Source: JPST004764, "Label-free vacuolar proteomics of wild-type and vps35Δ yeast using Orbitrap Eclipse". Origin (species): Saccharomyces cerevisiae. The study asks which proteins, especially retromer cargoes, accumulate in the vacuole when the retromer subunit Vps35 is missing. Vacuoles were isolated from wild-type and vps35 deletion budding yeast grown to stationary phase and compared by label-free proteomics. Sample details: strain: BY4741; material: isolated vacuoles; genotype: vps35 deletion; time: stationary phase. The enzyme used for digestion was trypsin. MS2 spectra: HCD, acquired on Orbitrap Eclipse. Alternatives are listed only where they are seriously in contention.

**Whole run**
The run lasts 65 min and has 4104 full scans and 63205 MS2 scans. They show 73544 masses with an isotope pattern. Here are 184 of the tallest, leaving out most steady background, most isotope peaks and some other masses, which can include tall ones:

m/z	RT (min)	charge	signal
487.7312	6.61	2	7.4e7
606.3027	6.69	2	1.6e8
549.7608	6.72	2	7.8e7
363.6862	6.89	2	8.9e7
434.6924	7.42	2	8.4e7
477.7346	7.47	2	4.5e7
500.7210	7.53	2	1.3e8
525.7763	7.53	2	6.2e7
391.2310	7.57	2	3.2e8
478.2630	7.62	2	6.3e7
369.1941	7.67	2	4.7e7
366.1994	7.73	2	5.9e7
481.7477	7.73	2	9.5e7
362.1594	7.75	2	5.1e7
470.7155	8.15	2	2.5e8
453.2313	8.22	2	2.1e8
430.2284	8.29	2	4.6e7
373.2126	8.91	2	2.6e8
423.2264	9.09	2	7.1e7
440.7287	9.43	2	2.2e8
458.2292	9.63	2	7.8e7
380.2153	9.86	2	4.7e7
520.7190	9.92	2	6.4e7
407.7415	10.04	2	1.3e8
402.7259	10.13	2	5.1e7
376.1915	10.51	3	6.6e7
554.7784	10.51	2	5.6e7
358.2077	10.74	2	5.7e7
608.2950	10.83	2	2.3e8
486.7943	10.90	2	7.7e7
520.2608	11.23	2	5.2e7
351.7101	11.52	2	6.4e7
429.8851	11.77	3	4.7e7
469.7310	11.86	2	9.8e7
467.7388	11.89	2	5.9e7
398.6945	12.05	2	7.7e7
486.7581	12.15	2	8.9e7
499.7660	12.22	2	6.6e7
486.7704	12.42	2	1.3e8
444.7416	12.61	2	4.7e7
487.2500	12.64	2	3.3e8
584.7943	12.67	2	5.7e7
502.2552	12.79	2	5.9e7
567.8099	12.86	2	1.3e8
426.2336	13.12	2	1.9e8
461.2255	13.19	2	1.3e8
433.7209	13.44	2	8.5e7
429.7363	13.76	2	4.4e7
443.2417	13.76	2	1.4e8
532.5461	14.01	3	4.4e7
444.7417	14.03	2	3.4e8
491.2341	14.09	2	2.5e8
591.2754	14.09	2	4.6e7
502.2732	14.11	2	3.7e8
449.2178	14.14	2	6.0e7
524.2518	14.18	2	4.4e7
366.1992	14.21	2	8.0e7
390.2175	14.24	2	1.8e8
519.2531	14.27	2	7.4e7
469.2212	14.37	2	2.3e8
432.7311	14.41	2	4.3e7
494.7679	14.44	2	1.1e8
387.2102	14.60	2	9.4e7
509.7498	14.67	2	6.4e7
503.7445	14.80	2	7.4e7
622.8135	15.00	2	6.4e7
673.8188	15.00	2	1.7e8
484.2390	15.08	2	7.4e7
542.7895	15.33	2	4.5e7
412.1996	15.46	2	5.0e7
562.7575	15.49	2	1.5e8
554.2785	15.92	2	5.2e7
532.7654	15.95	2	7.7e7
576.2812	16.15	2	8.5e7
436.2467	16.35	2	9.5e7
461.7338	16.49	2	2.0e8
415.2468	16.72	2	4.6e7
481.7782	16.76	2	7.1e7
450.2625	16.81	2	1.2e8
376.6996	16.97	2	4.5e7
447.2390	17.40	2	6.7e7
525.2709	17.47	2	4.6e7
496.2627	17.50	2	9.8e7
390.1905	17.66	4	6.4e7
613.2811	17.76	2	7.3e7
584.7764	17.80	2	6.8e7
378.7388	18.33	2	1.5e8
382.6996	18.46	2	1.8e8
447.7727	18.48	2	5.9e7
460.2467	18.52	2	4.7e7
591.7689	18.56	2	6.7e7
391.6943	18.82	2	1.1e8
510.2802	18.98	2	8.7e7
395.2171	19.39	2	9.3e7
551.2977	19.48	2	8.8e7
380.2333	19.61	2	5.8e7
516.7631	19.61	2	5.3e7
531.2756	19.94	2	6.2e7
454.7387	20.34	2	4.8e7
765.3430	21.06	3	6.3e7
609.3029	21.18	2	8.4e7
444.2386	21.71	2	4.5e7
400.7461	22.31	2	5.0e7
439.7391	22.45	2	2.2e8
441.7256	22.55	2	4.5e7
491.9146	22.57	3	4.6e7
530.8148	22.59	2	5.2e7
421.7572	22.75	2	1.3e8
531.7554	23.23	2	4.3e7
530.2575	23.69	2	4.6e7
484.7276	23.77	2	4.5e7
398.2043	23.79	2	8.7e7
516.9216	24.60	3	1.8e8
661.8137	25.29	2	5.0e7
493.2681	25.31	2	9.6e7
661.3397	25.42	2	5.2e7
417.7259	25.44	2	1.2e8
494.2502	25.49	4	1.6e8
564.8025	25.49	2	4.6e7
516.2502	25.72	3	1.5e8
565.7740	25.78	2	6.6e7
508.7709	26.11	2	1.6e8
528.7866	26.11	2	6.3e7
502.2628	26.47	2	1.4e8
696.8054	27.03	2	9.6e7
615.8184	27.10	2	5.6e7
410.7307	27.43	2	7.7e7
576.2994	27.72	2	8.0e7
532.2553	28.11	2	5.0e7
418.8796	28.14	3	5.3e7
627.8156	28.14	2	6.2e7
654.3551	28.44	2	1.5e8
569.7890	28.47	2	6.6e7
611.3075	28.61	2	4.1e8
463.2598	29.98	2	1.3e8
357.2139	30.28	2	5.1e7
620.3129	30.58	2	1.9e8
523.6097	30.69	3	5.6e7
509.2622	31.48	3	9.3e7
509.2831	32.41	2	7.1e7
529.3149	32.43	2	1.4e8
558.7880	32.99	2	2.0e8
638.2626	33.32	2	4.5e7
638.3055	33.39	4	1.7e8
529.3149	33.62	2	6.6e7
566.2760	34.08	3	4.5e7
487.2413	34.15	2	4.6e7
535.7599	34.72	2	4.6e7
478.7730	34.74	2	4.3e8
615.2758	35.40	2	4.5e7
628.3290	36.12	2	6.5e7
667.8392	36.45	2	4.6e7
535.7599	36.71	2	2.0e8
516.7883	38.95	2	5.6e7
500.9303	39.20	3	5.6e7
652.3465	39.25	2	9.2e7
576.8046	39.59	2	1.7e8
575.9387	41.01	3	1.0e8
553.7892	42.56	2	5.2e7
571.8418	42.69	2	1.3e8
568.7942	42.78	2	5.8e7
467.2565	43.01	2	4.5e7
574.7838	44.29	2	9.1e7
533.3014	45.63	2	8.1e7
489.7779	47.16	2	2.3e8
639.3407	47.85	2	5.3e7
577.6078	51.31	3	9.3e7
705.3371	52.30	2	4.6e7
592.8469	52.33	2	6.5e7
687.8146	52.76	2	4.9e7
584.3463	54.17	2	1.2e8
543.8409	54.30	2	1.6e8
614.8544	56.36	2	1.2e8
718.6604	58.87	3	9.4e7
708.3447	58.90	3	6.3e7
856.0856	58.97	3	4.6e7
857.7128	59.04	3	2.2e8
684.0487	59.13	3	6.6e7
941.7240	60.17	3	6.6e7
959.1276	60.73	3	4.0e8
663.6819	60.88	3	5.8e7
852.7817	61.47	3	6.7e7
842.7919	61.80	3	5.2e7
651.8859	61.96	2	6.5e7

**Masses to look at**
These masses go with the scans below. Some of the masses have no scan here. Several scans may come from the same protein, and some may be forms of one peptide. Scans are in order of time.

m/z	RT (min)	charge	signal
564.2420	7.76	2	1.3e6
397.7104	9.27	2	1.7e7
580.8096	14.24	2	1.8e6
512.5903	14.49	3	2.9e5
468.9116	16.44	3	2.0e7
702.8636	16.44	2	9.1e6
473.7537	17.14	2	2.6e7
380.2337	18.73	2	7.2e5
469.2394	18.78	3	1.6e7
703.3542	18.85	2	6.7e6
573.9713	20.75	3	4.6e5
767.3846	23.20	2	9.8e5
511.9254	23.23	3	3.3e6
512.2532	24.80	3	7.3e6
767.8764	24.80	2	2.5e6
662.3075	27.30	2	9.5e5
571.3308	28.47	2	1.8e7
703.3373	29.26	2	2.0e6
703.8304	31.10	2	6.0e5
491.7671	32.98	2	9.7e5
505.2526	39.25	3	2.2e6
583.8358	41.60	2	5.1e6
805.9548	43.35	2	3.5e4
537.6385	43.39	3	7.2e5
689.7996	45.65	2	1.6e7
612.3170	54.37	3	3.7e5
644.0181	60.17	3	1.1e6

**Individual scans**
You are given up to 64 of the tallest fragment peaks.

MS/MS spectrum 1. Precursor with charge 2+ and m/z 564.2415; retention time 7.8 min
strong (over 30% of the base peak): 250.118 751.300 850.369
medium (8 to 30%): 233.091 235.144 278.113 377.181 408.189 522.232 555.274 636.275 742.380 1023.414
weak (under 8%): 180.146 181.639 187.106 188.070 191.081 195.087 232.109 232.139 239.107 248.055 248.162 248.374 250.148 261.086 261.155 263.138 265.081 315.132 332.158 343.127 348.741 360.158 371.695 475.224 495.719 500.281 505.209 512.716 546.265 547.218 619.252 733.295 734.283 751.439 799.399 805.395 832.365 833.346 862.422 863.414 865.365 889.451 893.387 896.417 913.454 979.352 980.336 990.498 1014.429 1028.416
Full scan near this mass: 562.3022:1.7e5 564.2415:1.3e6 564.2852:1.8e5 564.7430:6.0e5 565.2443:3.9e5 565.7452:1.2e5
Matches:
* NYVDNNC(+57.02)TK [99%]
Interpreted peaks: 235.144 = YV-CO internal; 248.162 = y2; 250.118 = a2; 261.086 = b2-NH3; 263.138 = YV internal; 278.113 = b2; 360.158 = b3-NH3; 377.181 = b3; 408.189 = y3; 505.209 = y4-NH3; 522.232 = y4; 619.252 = y5-NH3; 636.275 = y5; 733.295 = y6-H2O; 751.300 = y6; 832.365 = y7-H2O; 833.346 = y7-NH3; 850.369 = y7

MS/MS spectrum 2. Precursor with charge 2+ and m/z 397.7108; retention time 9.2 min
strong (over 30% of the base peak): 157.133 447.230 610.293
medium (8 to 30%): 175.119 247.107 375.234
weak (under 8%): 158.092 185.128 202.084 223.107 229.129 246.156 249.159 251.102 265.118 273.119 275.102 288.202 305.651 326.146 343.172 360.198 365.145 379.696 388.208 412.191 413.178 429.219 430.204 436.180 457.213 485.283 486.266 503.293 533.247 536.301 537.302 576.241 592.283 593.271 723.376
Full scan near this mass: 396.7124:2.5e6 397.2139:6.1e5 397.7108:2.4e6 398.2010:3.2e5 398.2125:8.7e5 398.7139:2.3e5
Matches:
* ALYSNAR [99%]
Interpreted peaks: 157.133 = a2; 158.092 = y1-NH3; 175.119 = y1; 185.128 = b2; 202.084 = SN internal; 223.107 = YS-CO internal; 229.129 = y2-NH3; 246.156 = y2; 251.102 = YS internal; 273.119 = SNA internal; 305.651 = y5++; 343.172 = y3-NH3; 360.198 = y3; 365.145 = YSN internal; 429.219 = y4-H2O; 430.204 = y4-NH3; 436.180 = YSNA internal; 447.230 = y4; 592.283 = y5-H2O; 593.271 = y5-NH3; 610.293 = y5; 723.376 = y6

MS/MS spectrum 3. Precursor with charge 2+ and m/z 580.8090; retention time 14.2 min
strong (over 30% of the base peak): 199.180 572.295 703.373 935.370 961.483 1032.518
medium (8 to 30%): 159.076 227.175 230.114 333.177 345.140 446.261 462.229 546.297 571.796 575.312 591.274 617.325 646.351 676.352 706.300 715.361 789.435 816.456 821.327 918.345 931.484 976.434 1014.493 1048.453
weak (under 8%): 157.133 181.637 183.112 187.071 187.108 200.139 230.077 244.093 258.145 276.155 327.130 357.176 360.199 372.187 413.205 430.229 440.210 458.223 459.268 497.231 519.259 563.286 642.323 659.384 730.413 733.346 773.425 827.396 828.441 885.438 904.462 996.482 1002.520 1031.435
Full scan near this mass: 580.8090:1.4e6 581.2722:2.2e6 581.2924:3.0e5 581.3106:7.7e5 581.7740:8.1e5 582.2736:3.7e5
Matches:
* KAGDLTEIGEK [99%]
Interpreted peaks: 183.112 = b2-NH3; 200.139 = b2; 244.093 = AGD internal; 258.145 = y2-H2O; 276.155 = y2; 333.177 = y3; 357.176 = AGDL internal; 372.187 = b4; 446.261 = y4; 572.295 = prec-NH3++; 676.352 = y6; 715.361 = b7; 789.435 = y7; 828.441 = b8; 904.462 = y8; 961.483 = y9; 1032.518 = y10

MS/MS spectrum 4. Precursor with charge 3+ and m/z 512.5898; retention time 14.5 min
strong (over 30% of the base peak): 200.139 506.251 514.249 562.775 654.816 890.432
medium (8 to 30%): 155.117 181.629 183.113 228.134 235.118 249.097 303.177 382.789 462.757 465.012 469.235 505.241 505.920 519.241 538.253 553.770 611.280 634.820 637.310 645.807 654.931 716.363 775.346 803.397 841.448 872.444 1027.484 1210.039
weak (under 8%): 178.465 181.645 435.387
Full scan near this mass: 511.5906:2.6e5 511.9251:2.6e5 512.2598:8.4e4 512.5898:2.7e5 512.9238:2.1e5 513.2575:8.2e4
Matches:
* NNILFNSPFNEAR [55%]
* none of these [45%]
Interpreted peaks: 716.363 = b6; 803.397 = b7

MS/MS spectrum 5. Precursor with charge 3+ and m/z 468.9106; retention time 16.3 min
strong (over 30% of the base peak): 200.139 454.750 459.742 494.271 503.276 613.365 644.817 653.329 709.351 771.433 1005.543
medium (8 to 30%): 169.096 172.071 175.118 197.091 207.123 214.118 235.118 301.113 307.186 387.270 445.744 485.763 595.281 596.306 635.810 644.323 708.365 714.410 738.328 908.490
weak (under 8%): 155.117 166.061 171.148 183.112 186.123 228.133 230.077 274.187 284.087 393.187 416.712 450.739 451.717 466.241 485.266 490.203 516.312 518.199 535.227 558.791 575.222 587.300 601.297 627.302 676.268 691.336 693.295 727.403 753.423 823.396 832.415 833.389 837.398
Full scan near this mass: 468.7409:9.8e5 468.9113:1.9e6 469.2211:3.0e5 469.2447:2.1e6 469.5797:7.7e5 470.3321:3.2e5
Matches:
* VNGEPHGTPEIVR [99%]
Interpreted peaks: 172.071 = NG internal; 175.118 = y1; 186.123 = a2; 197.091 = b2-NH3; 207.123 = PH-CO internal; 214.118 = b2; 235.118 = PH internal; 274.187 = y2; 301.113 = NGE internal; 307.186 = y5++; 387.270 = y3; 393.187 = PHGT internal; 445.744 = y8-H2O++; 454.750 = y8++; 494.271 = y9-H2O++; 503.276 = y9++; 516.312 = y4; 558.791 = y10-H2O++; 587.300 = y11-H2O++; 596.306 = y11++; 613.365 = y5; 644.323 = y12-H2O++; 644.817 = y12-NH3++; 653.329 = y12++; 714.410 = y6; 753.423 = y7-H2O; 771.433 = y7; 908.490 = y8; 1005.543 = y9

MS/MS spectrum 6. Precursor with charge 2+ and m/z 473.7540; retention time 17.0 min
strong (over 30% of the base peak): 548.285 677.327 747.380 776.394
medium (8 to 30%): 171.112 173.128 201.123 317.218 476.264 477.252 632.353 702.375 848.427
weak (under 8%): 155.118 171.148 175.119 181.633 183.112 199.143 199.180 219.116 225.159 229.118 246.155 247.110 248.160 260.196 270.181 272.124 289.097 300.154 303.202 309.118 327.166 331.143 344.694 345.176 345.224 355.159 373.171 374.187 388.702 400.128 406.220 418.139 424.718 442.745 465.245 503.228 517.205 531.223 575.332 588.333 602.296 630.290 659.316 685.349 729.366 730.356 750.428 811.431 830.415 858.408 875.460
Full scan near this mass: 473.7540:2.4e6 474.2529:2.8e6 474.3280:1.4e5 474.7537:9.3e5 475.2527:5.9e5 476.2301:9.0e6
Matches:
* AVVEAC(+57.02)GLK [99%]
Interpreted peaks: 171.112 = b2; 171.148 = VV-CO internal; 199.143 = VV internal; 201.123 = VE-CO internal; 229.118 = VE internal; 260.196 = y2; 270.181 = b3; 289.097 = AC(+57.02)G internal; 300.154 = VEA internal; 317.218 = y3; 331.143 = C(+57.02)GL internal; 388.702 = y7++; 418.139 = EAC(+57.02)G internal; 465.245 = prec-NH3++; 477.252 = y4; 548.285 = y5; 602.296 = a6; 630.290 = b6; 659.316 = y6-H2O; 677.327 = y6; 776.394 = y7; 875.460 = y8

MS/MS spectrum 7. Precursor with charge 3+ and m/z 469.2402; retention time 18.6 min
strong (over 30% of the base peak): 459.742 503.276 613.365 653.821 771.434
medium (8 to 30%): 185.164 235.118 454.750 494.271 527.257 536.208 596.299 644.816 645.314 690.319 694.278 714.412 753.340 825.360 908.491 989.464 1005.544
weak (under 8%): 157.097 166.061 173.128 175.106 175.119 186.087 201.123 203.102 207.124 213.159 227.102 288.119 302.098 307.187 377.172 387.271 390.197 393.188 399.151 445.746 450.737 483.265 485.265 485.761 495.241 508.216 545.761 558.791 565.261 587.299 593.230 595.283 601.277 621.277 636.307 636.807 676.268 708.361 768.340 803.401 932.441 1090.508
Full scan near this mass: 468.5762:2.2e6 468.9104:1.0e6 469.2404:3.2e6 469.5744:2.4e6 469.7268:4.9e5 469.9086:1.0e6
Relative to scan 5, this peptide measures about 0.99 Da heavier. Shared peaks include scan 5's y5, y5++, y6, y7, y8, y8++, y9 and y9++. Shifted by that mass, divided by the ion's charge: that scan's y12++ to 653.821.
Matches:
* VN(+0.98)GEPHGTPEIVR [99%]
Interpreted peaks: 175.119 = y1; 185.164 = IV-CO internal; 207.124 = PH-CO internal; 213.159 = IV internal; 227.102 = EP internal; 235.118 = PH internal; 302.098 = N(+0.98)GE internal; 307.187 = y5++; 387.271 = y3; 393.188 = PHGT internal; 399.151 = N(+0.98)GEP internal; 445.746 = y8-H2O++; 454.750 = y8++; 494.271 = y9-H2O++; 503.276 = y9++; 558.791 = y10-H2O++; 587.299 = y11-H2O++; 613.365 = y5; 644.816 = y12-H2O++; 645.314 = y12-NH3++; 653.821 = y12++; 714.412 = y6; 771.434 = y7; 908.491 = y8; 1005.544 = y9

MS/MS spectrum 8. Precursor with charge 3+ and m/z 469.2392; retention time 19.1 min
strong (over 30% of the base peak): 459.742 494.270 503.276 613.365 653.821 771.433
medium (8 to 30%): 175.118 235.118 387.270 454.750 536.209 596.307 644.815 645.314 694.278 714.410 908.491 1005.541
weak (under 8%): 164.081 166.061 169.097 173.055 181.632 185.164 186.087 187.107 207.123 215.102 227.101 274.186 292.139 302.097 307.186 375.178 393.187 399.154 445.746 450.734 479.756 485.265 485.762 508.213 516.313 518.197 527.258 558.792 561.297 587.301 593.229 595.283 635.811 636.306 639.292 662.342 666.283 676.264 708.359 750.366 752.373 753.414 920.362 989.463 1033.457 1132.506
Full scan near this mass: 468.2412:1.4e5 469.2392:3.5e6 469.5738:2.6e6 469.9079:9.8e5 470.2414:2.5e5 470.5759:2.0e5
Same precursor as scan 7 and at about the same time. Shared peaks include that scan's y5++, y6, y7, y8, y8++, y9, y9++ and y12++.
Matches:
* VN(+0.98)GEPHGTPEIVR [99%]
Interpreted peaks: 173.055 = N(+0.98)G internal; 175.118 = y1; 187.107 = a2; 207.123 = PH-CO internal; 215.102 = b2; 227.101 = EP internal; 235.118 = PH internal; 274.186 = y2; 292.139 = PHG internal; 302.097 = N(+0.98)GE internal; 307.186 = y5++; 387.270 = y3; 393.187 = PHGT internal; 445.746 = y8-H2O++; 454.750 = y8++; 494.270 = y9-H2O++; 503.276 = y9++; 516.313 = y4; 558.792 = y10-H2O++; 587.301 = y11-H2O++; 596.307 = y11++; 613.365 = y5; 644.815 = y12-H2O++; 645.314 = y12-H2O++ 13C; 653.821 = y12++; 714.410 = y6; 771.433 = y7; 908.491 = y8; 1005.541 = y9

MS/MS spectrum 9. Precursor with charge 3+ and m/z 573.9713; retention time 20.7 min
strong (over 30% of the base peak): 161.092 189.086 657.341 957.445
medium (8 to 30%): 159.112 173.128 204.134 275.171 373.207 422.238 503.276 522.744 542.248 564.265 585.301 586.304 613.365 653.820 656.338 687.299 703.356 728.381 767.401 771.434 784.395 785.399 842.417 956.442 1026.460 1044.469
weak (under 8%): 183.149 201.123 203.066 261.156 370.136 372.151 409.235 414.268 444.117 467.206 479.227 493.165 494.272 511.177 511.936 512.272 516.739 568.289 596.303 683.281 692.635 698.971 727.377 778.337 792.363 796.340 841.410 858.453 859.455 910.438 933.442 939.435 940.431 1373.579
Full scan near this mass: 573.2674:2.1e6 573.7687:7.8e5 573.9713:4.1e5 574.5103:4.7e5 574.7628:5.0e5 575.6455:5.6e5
Compared with scan 7, the neutral mass is about 314.19 Da heavier. The peaks in common include scan 7's y5, y7, y9++ and y12++.
Matches:
* SVKVN(+0.98)GEPHGTPEIVR [90%]
Interpreted peaks: 159.112 = a2; 414.268 = b4; 494.272 = y9-H2O++; 503.276 = y9++; 511.936 = y14+++; 512.272 = b5-NH3; 568.289 = prec-NH3+++; 596.303 = y11++; 613.365 = y5; 653.820 = y12++; 703.356 = y13++; 767.401 = y14++; 771.434 = y7

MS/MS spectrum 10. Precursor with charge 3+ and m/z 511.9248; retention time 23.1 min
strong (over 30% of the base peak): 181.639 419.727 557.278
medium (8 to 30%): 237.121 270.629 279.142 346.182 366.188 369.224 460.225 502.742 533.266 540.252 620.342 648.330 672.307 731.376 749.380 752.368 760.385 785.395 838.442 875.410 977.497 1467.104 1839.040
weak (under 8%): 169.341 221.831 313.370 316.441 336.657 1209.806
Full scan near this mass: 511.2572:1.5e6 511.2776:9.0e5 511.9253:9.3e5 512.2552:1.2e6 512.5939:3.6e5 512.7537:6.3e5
Matches:
* KYDQLTIDPNGNR [99%]
Interpreted peaks: 270.629 = y5-NH3++; 279.142 = y5++; 336.657 = y6++; 346.182 = y3; 366.188 = b6-H2O++; 460.225 = y4; 540.252 = y5-NH3; 557.278 = y5; 620.342 = a5; 648.330 = b5; 672.307 = y6; 731.376 = b6-H2O; 749.380 = b6; 785.395 = y7; 977.497 = b8

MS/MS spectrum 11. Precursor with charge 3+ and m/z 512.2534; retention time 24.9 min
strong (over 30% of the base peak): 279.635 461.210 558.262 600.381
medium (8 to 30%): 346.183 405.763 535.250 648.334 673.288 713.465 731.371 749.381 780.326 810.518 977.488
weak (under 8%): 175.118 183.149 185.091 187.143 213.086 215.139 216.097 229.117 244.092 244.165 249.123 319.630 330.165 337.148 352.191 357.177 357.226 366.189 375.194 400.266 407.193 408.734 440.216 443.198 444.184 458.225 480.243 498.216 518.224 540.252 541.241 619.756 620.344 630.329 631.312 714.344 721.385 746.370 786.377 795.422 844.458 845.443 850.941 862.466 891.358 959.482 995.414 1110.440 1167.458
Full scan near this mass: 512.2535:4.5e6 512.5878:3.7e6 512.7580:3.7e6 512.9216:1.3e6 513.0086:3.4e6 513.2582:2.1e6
Relative to scan 10, this peptide measures about 0.99 Da heavier. Shared peaks include that scan's b5, b6, b8 and y3. Shifted by that mass, divided by the ion's charge: that scan's y4 to 461.210, y5 to 558.262, y5++ to 279.635, y6 to 673.288, y6++ to 337.148.
Matches:
* KYDQLTIDPN(+0.98)GNR [98%]
Interpreted peaks: 175.118 = y1; 185.091 = DP-CO internal; 187.143 = LT-CO internal; 213.086 = DP internal; 215.139 = LT internal; 216.097 = DQ-CO internal; 229.117 = ID internal; 244.092 = DQ internal; 279.635 = y5++; 330.165 = TID internal; 337.148 = y6++; 346.183 = y3; 357.177 = DQL internal; 366.189 = b6-H2O++; 375.194 = b6++; 407.193 = b3; 443.198 = y4-H2O; 444.184 = y4-NH3; 458.225 = DQLT internal; 461.210 = y4; 480.243 = b8-H2O++; 518.224 = b4-NH3; 535.250 = b4; 558.262 = y5; 630.329 = b5-H2O; 631.312 = b5-NH3; 648.334 = b5; 673.288 = y6; 721.385 = a6; 731.371 = b6-H2O; 749.381 = b6; 786.377 = y7; 844.458 = b7-H2O; 845.443 = b7-NH3; 862.466 = b7; 959.482 = b8-H2O; 977.488 = b8

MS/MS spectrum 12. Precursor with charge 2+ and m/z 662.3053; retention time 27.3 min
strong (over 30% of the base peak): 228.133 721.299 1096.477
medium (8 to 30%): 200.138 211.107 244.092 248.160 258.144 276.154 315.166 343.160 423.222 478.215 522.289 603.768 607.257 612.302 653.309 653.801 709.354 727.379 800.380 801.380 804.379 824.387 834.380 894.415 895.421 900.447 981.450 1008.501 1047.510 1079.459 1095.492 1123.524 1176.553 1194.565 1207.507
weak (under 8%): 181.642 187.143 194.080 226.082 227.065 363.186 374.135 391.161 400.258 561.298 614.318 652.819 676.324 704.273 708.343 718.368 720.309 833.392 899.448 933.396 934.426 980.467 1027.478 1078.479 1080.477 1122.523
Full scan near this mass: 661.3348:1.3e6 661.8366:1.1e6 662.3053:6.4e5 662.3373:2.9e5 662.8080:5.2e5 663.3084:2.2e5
Matches:
* VQDFLNEN(+0.98)DTK [99%]
Interpreted peaks: 200.138 = a2; 211.107 = b2-NH3; 228.133 = b2; 244.092 = QD internal; 248.160 = y2; 315.166 = a3; 343.160 = b3; 363.186 = y3; 391.161 = QDF internal; 478.215 = y4; 603.768 = y10-H2O++; 607.257 = y5; 704.273 = y6-NH3; 721.299 = y6; 834.380 = y7; 981.450 = y8; 1079.459 = y9-NH3; 1096.477 = y9; 1207.507 = y10-NH3

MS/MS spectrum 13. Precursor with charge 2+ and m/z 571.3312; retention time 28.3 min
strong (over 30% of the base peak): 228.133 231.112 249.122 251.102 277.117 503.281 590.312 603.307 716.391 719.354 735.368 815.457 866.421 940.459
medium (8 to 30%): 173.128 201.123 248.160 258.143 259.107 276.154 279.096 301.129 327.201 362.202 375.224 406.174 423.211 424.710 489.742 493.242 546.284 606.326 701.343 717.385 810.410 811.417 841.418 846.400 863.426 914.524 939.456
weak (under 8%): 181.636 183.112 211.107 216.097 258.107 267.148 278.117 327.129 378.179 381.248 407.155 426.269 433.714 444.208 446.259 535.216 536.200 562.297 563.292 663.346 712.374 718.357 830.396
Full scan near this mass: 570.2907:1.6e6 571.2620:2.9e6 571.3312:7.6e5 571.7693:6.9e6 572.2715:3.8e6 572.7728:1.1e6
Matches:
* LNVVIGPTGSGK [90%]
Interpreted peaks: 211.107 = b2-NH3; 228.133 = b2; 327.201 = b3; 426.269 = b4; 546.284 = y6; 603.307 = y7; 716.391 = y8; 815.457 = y9; 914.524 = y10
Likely also present: DYQELMNTK, charge 2, m/z 571.26; its peaks: 248.160 = y2; 279.096 = b2; 362.202 = y3; 407.155 = b3; 493.242 = y4; 536.200 = b4; 606.326 = y5; 735.368 = y6; 863.426 = y7

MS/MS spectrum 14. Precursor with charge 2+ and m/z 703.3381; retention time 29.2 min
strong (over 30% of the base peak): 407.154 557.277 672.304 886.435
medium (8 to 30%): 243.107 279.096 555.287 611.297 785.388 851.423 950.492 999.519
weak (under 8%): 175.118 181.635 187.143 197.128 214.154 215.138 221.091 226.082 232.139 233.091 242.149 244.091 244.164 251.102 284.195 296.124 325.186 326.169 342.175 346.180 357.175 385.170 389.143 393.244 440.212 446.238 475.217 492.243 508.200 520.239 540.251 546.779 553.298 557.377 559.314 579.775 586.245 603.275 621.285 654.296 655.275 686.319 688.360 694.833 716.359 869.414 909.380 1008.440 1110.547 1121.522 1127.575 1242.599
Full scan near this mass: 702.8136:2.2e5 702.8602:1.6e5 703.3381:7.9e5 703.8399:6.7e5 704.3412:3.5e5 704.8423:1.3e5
Compared with scan 10, this peptide measures about 128.09 Da lighter. Shared peaks include scan 10's y3, y5, y6 and y7. Shifted by that mass: that scan's b5 to 520.239 (b4 here), b6 to 621.285 (b5 here).
Matches:
* YDQLTIDPNGNR [99%]
Interpreted peaks: 175.118 = y1; 187.143 = LT-CO internal; 197.128 = LT-H2O internal; 214.154 = QL-CO internal; 215.138 = LT internal; 242.149 = QL internal; 244.091 = DQ internal; 251.102 = a2; 279.096 = b2; 326.169 = IDP internal; 346.180 = y3; 357.175 = DQL internal; 389.143 = b3-H2O; 407.154 = b3; 440.212 = IDPN internal; 492.243 = a4; 520.239 = b4; 540.251 = y5-NH3; 555.287 = y10-H2O++; 557.277 = y5; 603.275 = b5-H2O; 621.285 = b5; 654.296 = y6-H2O; 655.275 = y6-NH3; 672.304 = y6; 716.359 = b6-H2O; 785.388 = y7; 869.414 = y8-NH3; 886.435 = y8; 999.519 = y9; 1110.547 = y10-NH3; 1127.575 = y10; 1242.599 = y11

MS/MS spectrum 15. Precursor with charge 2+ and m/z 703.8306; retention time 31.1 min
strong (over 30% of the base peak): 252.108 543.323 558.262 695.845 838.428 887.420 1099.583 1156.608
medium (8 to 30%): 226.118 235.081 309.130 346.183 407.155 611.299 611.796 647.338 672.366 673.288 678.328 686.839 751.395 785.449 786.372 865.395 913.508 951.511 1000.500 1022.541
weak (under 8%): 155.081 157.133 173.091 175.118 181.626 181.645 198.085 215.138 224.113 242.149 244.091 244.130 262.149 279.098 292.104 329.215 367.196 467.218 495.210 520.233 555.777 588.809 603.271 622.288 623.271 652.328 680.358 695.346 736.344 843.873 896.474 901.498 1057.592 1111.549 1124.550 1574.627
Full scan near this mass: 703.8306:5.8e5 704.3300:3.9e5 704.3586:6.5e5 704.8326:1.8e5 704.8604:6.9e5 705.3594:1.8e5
Against scan 14, the neutral mass is about 0.98 Da heavier. Shared peaks include scan 14's b2, b3, y1 and y3. Shifted by that mass: scan 14's y5 to 558.262, y6 to 673.288, y7 to 786.372, y8 to 887.420, y9 to 1000.500.
Matches:
* YDQLTIDPN(+0.98)GNR [98%]
Interpreted peaks: 175.118 = y1; 279.098 = b2; 346.183 = y3; 407.155 = b3; 555.777 = y10-H2O++; 558.262 = y5; 603.271 = b5-H2O; 673.288 = y6; 786.372 = y7; 887.420 = y8; 1000.500 = y9

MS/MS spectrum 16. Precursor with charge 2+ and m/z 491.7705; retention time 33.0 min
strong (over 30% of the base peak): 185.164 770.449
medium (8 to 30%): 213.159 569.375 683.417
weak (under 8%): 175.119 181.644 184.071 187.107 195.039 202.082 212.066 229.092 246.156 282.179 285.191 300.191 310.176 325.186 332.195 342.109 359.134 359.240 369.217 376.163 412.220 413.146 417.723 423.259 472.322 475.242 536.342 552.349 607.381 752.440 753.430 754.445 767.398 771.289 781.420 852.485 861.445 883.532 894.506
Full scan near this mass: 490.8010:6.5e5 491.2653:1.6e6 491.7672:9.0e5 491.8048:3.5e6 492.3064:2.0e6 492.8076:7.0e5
Matches:
* NNFAIIYK [90%]
Interpreted peaks: 212.066 = b2-NH3; 229.092 = b2; 310.176 = y2; 359.134 = b3-NH3; 369.217 = y6-NH3++; 376.163 = b3; 423.259 = y3; 536.342 = y4; 607.381 = y5; 754.445 = y6

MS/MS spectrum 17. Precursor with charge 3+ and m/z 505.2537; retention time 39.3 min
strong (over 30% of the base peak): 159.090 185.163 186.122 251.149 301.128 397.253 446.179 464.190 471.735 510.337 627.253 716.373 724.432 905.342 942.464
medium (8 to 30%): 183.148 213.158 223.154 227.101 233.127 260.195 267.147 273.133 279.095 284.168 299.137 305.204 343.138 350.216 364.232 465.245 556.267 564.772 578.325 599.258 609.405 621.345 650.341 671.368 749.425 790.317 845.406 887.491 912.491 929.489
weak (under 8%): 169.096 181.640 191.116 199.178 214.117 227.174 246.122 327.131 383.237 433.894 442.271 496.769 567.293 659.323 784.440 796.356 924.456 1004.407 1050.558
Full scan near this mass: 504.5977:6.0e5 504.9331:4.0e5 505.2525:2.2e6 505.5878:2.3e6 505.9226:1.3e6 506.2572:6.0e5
Matches:
* HYYYYDVLHLK [99%]
Interpreted peaks: 260.195 = y2; 273.133 = a2; 301.128 = b2; 305.204 = y5++; 350.216 = VLH internal; 364.232 = LHL internal; 397.253 = y3; 446.179 = b3-H2O; 464.190 = b3; 465.245 = DVLH internal; 510.337 = y4; 599.258 = a4; 609.405 = y5; 627.253 = b4; 724.432 = y6; 790.317 = b5; 887.491 = y7; 905.342 = b6; 1004.407 = b7; 1050.558 = y8

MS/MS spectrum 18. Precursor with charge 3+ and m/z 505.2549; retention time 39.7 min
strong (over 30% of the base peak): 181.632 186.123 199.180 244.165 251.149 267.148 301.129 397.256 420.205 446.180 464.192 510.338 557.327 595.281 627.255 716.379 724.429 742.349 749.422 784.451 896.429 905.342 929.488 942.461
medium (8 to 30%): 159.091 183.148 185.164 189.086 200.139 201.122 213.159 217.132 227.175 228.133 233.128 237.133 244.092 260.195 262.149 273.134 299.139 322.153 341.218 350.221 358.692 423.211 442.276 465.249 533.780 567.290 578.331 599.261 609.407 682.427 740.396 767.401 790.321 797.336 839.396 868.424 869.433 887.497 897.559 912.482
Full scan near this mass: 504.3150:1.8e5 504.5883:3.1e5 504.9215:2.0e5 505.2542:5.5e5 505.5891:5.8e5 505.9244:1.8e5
Same precursor as scan 17 and at about the same time. Recurring here: that scan's b5, b6, y2, y3, y4, y5, y6 and y7.
Matches:
* HYYYYDVLHLK [99%]
Interpreted peaks: 260.195 = y2; 273.134 = a2; 301.129 = b2; 350.221 = VLH internal; 397.256 = y3; 446.180 = b3-H2O; 464.192 = b3; 510.338 = y4; 599.261 = a4; 609.407 = y5; 627.255 = b4; 724.429 = y6; 790.321 = b5; 887.497 = y7; 905.342 = b6

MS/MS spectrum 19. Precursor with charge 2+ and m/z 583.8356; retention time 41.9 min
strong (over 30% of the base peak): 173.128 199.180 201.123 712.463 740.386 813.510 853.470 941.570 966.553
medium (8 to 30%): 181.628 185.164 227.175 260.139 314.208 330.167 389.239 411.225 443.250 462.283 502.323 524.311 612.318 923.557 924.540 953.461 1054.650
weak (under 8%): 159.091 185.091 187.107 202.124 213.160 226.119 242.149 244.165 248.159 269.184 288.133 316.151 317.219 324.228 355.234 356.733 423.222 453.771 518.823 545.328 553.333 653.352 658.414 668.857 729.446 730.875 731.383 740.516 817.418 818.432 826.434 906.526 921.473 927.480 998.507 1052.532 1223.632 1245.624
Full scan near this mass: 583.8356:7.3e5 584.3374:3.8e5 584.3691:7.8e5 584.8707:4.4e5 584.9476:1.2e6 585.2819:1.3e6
Matches:
* SIIISEIYTK [99%]
Interpreted peaks: 173.128 = a2; 199.180 = II-CO internal; 201.123 = b2; 202.124 = b2 13C; 227.175 = II internal; 248.159 = y2; 314.208 = b3; 330.167 = ISE internal; 411.225 = y3; 443.250 = IISE internal; 524.311 = y4; 653.352 = y5; 740.386 = y6; 853.470 = y7; 966.553 = y8

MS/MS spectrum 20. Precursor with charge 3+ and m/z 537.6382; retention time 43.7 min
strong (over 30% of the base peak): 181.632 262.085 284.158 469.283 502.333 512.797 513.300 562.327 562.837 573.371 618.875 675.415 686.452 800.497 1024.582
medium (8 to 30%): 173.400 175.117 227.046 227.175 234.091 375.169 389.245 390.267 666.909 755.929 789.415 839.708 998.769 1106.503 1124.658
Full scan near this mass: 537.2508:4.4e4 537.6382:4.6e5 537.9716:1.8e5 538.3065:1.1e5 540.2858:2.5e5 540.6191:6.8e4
Matches:
* TC(+57.02)ILVSHNIALTLR [99%]
Interpreted peaks: 175.117 = y1; 227.175 = IL internal; 234.091 = a2; 262.085 = b2; 375.169 = b3; 389.245 = y3; 469.283 = y8++; 502.333 = y4; 512.797 = y9++; 513.300 = y9++ 13C; 562.327 = y10++; 573.371 = y5; 618.875 = y11++; 666.909 = y12-NH3++; 675.415 = y12++; 686.452 = y6; 800.497 = y7; 1024.582 = y9

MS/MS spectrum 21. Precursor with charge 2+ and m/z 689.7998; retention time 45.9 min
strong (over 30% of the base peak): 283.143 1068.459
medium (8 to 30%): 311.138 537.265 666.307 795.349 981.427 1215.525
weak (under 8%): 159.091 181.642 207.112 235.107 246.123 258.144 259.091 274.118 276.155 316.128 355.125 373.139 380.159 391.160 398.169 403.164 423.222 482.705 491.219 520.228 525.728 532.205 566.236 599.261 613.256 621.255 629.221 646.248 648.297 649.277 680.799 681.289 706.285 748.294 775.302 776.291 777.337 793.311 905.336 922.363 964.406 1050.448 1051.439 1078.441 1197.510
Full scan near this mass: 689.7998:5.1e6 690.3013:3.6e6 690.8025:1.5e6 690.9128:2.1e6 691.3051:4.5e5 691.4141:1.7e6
Matches:
* YFSWEENFEK [99%]
Interpreted peaks: 159.091 = immonium W; 207.112 = FS-CO internal; 235.107 = FS internal; 246.123 = SW-CO internal; 258.144 = y2-H2O; 259.091 = EE internal; 274.118 = SW internal; 276.155 = y2; 283.143 = a2; 311.138 = b2; 316.128 = WE internal; 380.159 = b3-H2O; 391.160 = ENF internal; 398.169 = b3; 423.222 = y3; 482.705 = y7-NH3++; 491.219 = y7++; 525.728 = y8-H2O++; 532.205 = SWEE internal; 537.265 = y4; 566.236 = b4-H2O; 599.261 = y9-H2O++; 648.297 = y5-H2O; 649.277 = y5-NH3; 666.307 = y5; 680.799 = prec-H2O++; 681.289 = prec-NH3++; 777.337 = y6-H2O; 795.349 = y6; 964.406 = y7-NH3; 981.427 = y7; 1050.448 = y8-H2O; 1051.439 = y8-NH3; 1068.459 = y8; 1197.510 = y9-H2O; 1215.525 = y9

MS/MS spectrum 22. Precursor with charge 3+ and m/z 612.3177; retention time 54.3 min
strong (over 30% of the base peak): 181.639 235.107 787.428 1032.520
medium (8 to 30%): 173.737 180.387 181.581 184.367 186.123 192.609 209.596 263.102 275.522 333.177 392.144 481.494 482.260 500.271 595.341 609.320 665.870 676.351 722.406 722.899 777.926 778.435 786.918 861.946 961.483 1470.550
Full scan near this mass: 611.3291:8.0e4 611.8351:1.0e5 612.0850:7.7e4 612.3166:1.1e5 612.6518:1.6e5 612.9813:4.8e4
Against scan 3, this peptide measures about 674.33 Da heavier. Shared peaks include that scan's y3, y6, y9 and y10.
Matches:
* DFEILK(+57.02)AGDLTEIGEK [75%]
* none of these [25%]
Interpreted peaks: 235.107 = a2; 263.102 = b2; 333.177 = y3; 392.144 = b3; 609.320 = y11++; 665.870 = y12++; 676.351 = y6; 722.406 = y13++; 777.926 = y14-H2O++; 778.435 = y14-H2O++ 13C; 786.918 = y14++; 961.483 = y9; 1032.520 = y10

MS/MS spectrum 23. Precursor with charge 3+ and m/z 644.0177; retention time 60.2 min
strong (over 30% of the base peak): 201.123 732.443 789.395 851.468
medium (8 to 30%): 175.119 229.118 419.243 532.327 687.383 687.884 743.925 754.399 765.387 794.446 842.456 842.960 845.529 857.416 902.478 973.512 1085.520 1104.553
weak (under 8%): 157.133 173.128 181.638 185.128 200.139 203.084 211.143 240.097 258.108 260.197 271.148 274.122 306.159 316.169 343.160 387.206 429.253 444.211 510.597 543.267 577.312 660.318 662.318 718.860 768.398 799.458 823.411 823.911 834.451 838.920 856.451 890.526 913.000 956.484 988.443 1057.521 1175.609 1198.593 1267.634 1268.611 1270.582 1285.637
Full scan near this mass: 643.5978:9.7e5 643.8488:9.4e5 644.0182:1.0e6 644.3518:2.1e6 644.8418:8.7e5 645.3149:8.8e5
Matches:
* DINTIRENELSLLLMR [99%]
Interpreted peaks: 175.119 = y1; 201.123 = a2; 229.118 = b2; 306.159 = y2; 343.160 = b3; 419.243 = y3; 444.211 = b4; 532.327 = y4; 543.267 = b9++; 687.383 = y11++; 687.884 = y11++ 13C; 732.443 = y6; 743.925 = y12++; 794.446 = y13++; 842.456 = y14-H2O++; 842.960 = y14-NH3++; 845.529 = y7; 851.468 = y14++; 956.484 = b8; 1057.521 = a9; 1085.520 = b9; 1198.593 = b10; 1267.634 = b11-H2O; 1268.611 = b11-NH3; 1285.637 = b11

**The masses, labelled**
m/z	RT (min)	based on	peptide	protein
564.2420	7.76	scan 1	NYVDNNC(+57.02)TK	YBT1
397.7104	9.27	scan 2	ALYSNAR	YBT1
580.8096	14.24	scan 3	KAGDLTEIGEK	YBT1
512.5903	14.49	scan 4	NNILFNSPFNEAR (uncertain)	YBT1, if the peptide is right
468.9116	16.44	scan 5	VNGEPHGTPEIVR	YBT1
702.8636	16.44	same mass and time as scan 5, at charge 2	VNGEPHGTPEIVR	YBT1
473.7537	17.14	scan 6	AVVEAC(+57.02)GLK	YBT1
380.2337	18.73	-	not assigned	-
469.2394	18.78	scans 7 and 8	VN(+0.98)GEPHGTPEIVR	YBT1
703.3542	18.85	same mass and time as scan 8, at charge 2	VN(+0.98)GEPHGTPEIVR	YBT1
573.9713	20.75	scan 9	SVKVN(+0.98)GEPHGTPEIVR	YBT1
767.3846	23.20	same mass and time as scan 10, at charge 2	KYDQLTIDPNGNR	YBT1
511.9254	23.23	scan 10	KYDQLTIDPNGNR	YBT1
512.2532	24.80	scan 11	KYDQLTIDPN(+0.98)GNR	YBT1
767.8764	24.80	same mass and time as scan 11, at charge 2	KYDQLTIDPN(+0.98)GNR	YBT1
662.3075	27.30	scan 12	VQDFLNEN(+0.98)DTK	YBT1
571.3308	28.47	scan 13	LNVVIGPTGSGK	YBT1
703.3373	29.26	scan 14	YDQLTIDPNGNR	YBT1
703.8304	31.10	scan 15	YDQLTIDPN(+0.98)GNR	YBT1
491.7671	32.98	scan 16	NNFAIIYK	YBT1
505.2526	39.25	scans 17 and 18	HYYYYDVLHLK	YBT1
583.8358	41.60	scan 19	SIIISEIYTK	YBT1
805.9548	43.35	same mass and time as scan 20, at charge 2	TC(+57.02)ILVSHNIALTLR	YBT1
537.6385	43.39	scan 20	TC(+57.02)ILVSHNIALTLR	YBT1
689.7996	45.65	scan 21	YFSWEENFEK	YBT1
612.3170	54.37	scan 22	DFEILK(+57.02)AGDLTEIGEK (uncertain)	YBT1, if the peptide is right
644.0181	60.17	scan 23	DINTIRENELSLLLMR	YBT1

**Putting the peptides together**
- Scans 1, 2, 3, 5, 6, 7, 8, 9, 10, 11, 12, 13, 14, 15, 16, 17, 18, 19, 20, 21 and 23: 16 peptides of ATP-dependent bile acid permease (YBT1, P32386). These scans cover residues 52-62, 92-100, 115-130, 264-271, 427-436, 572-597, 670-693, 724-735, 806-814, 821-831, 848-854 and 887-900 of its 1661 residues. Scans 4 and 22 may belong here too.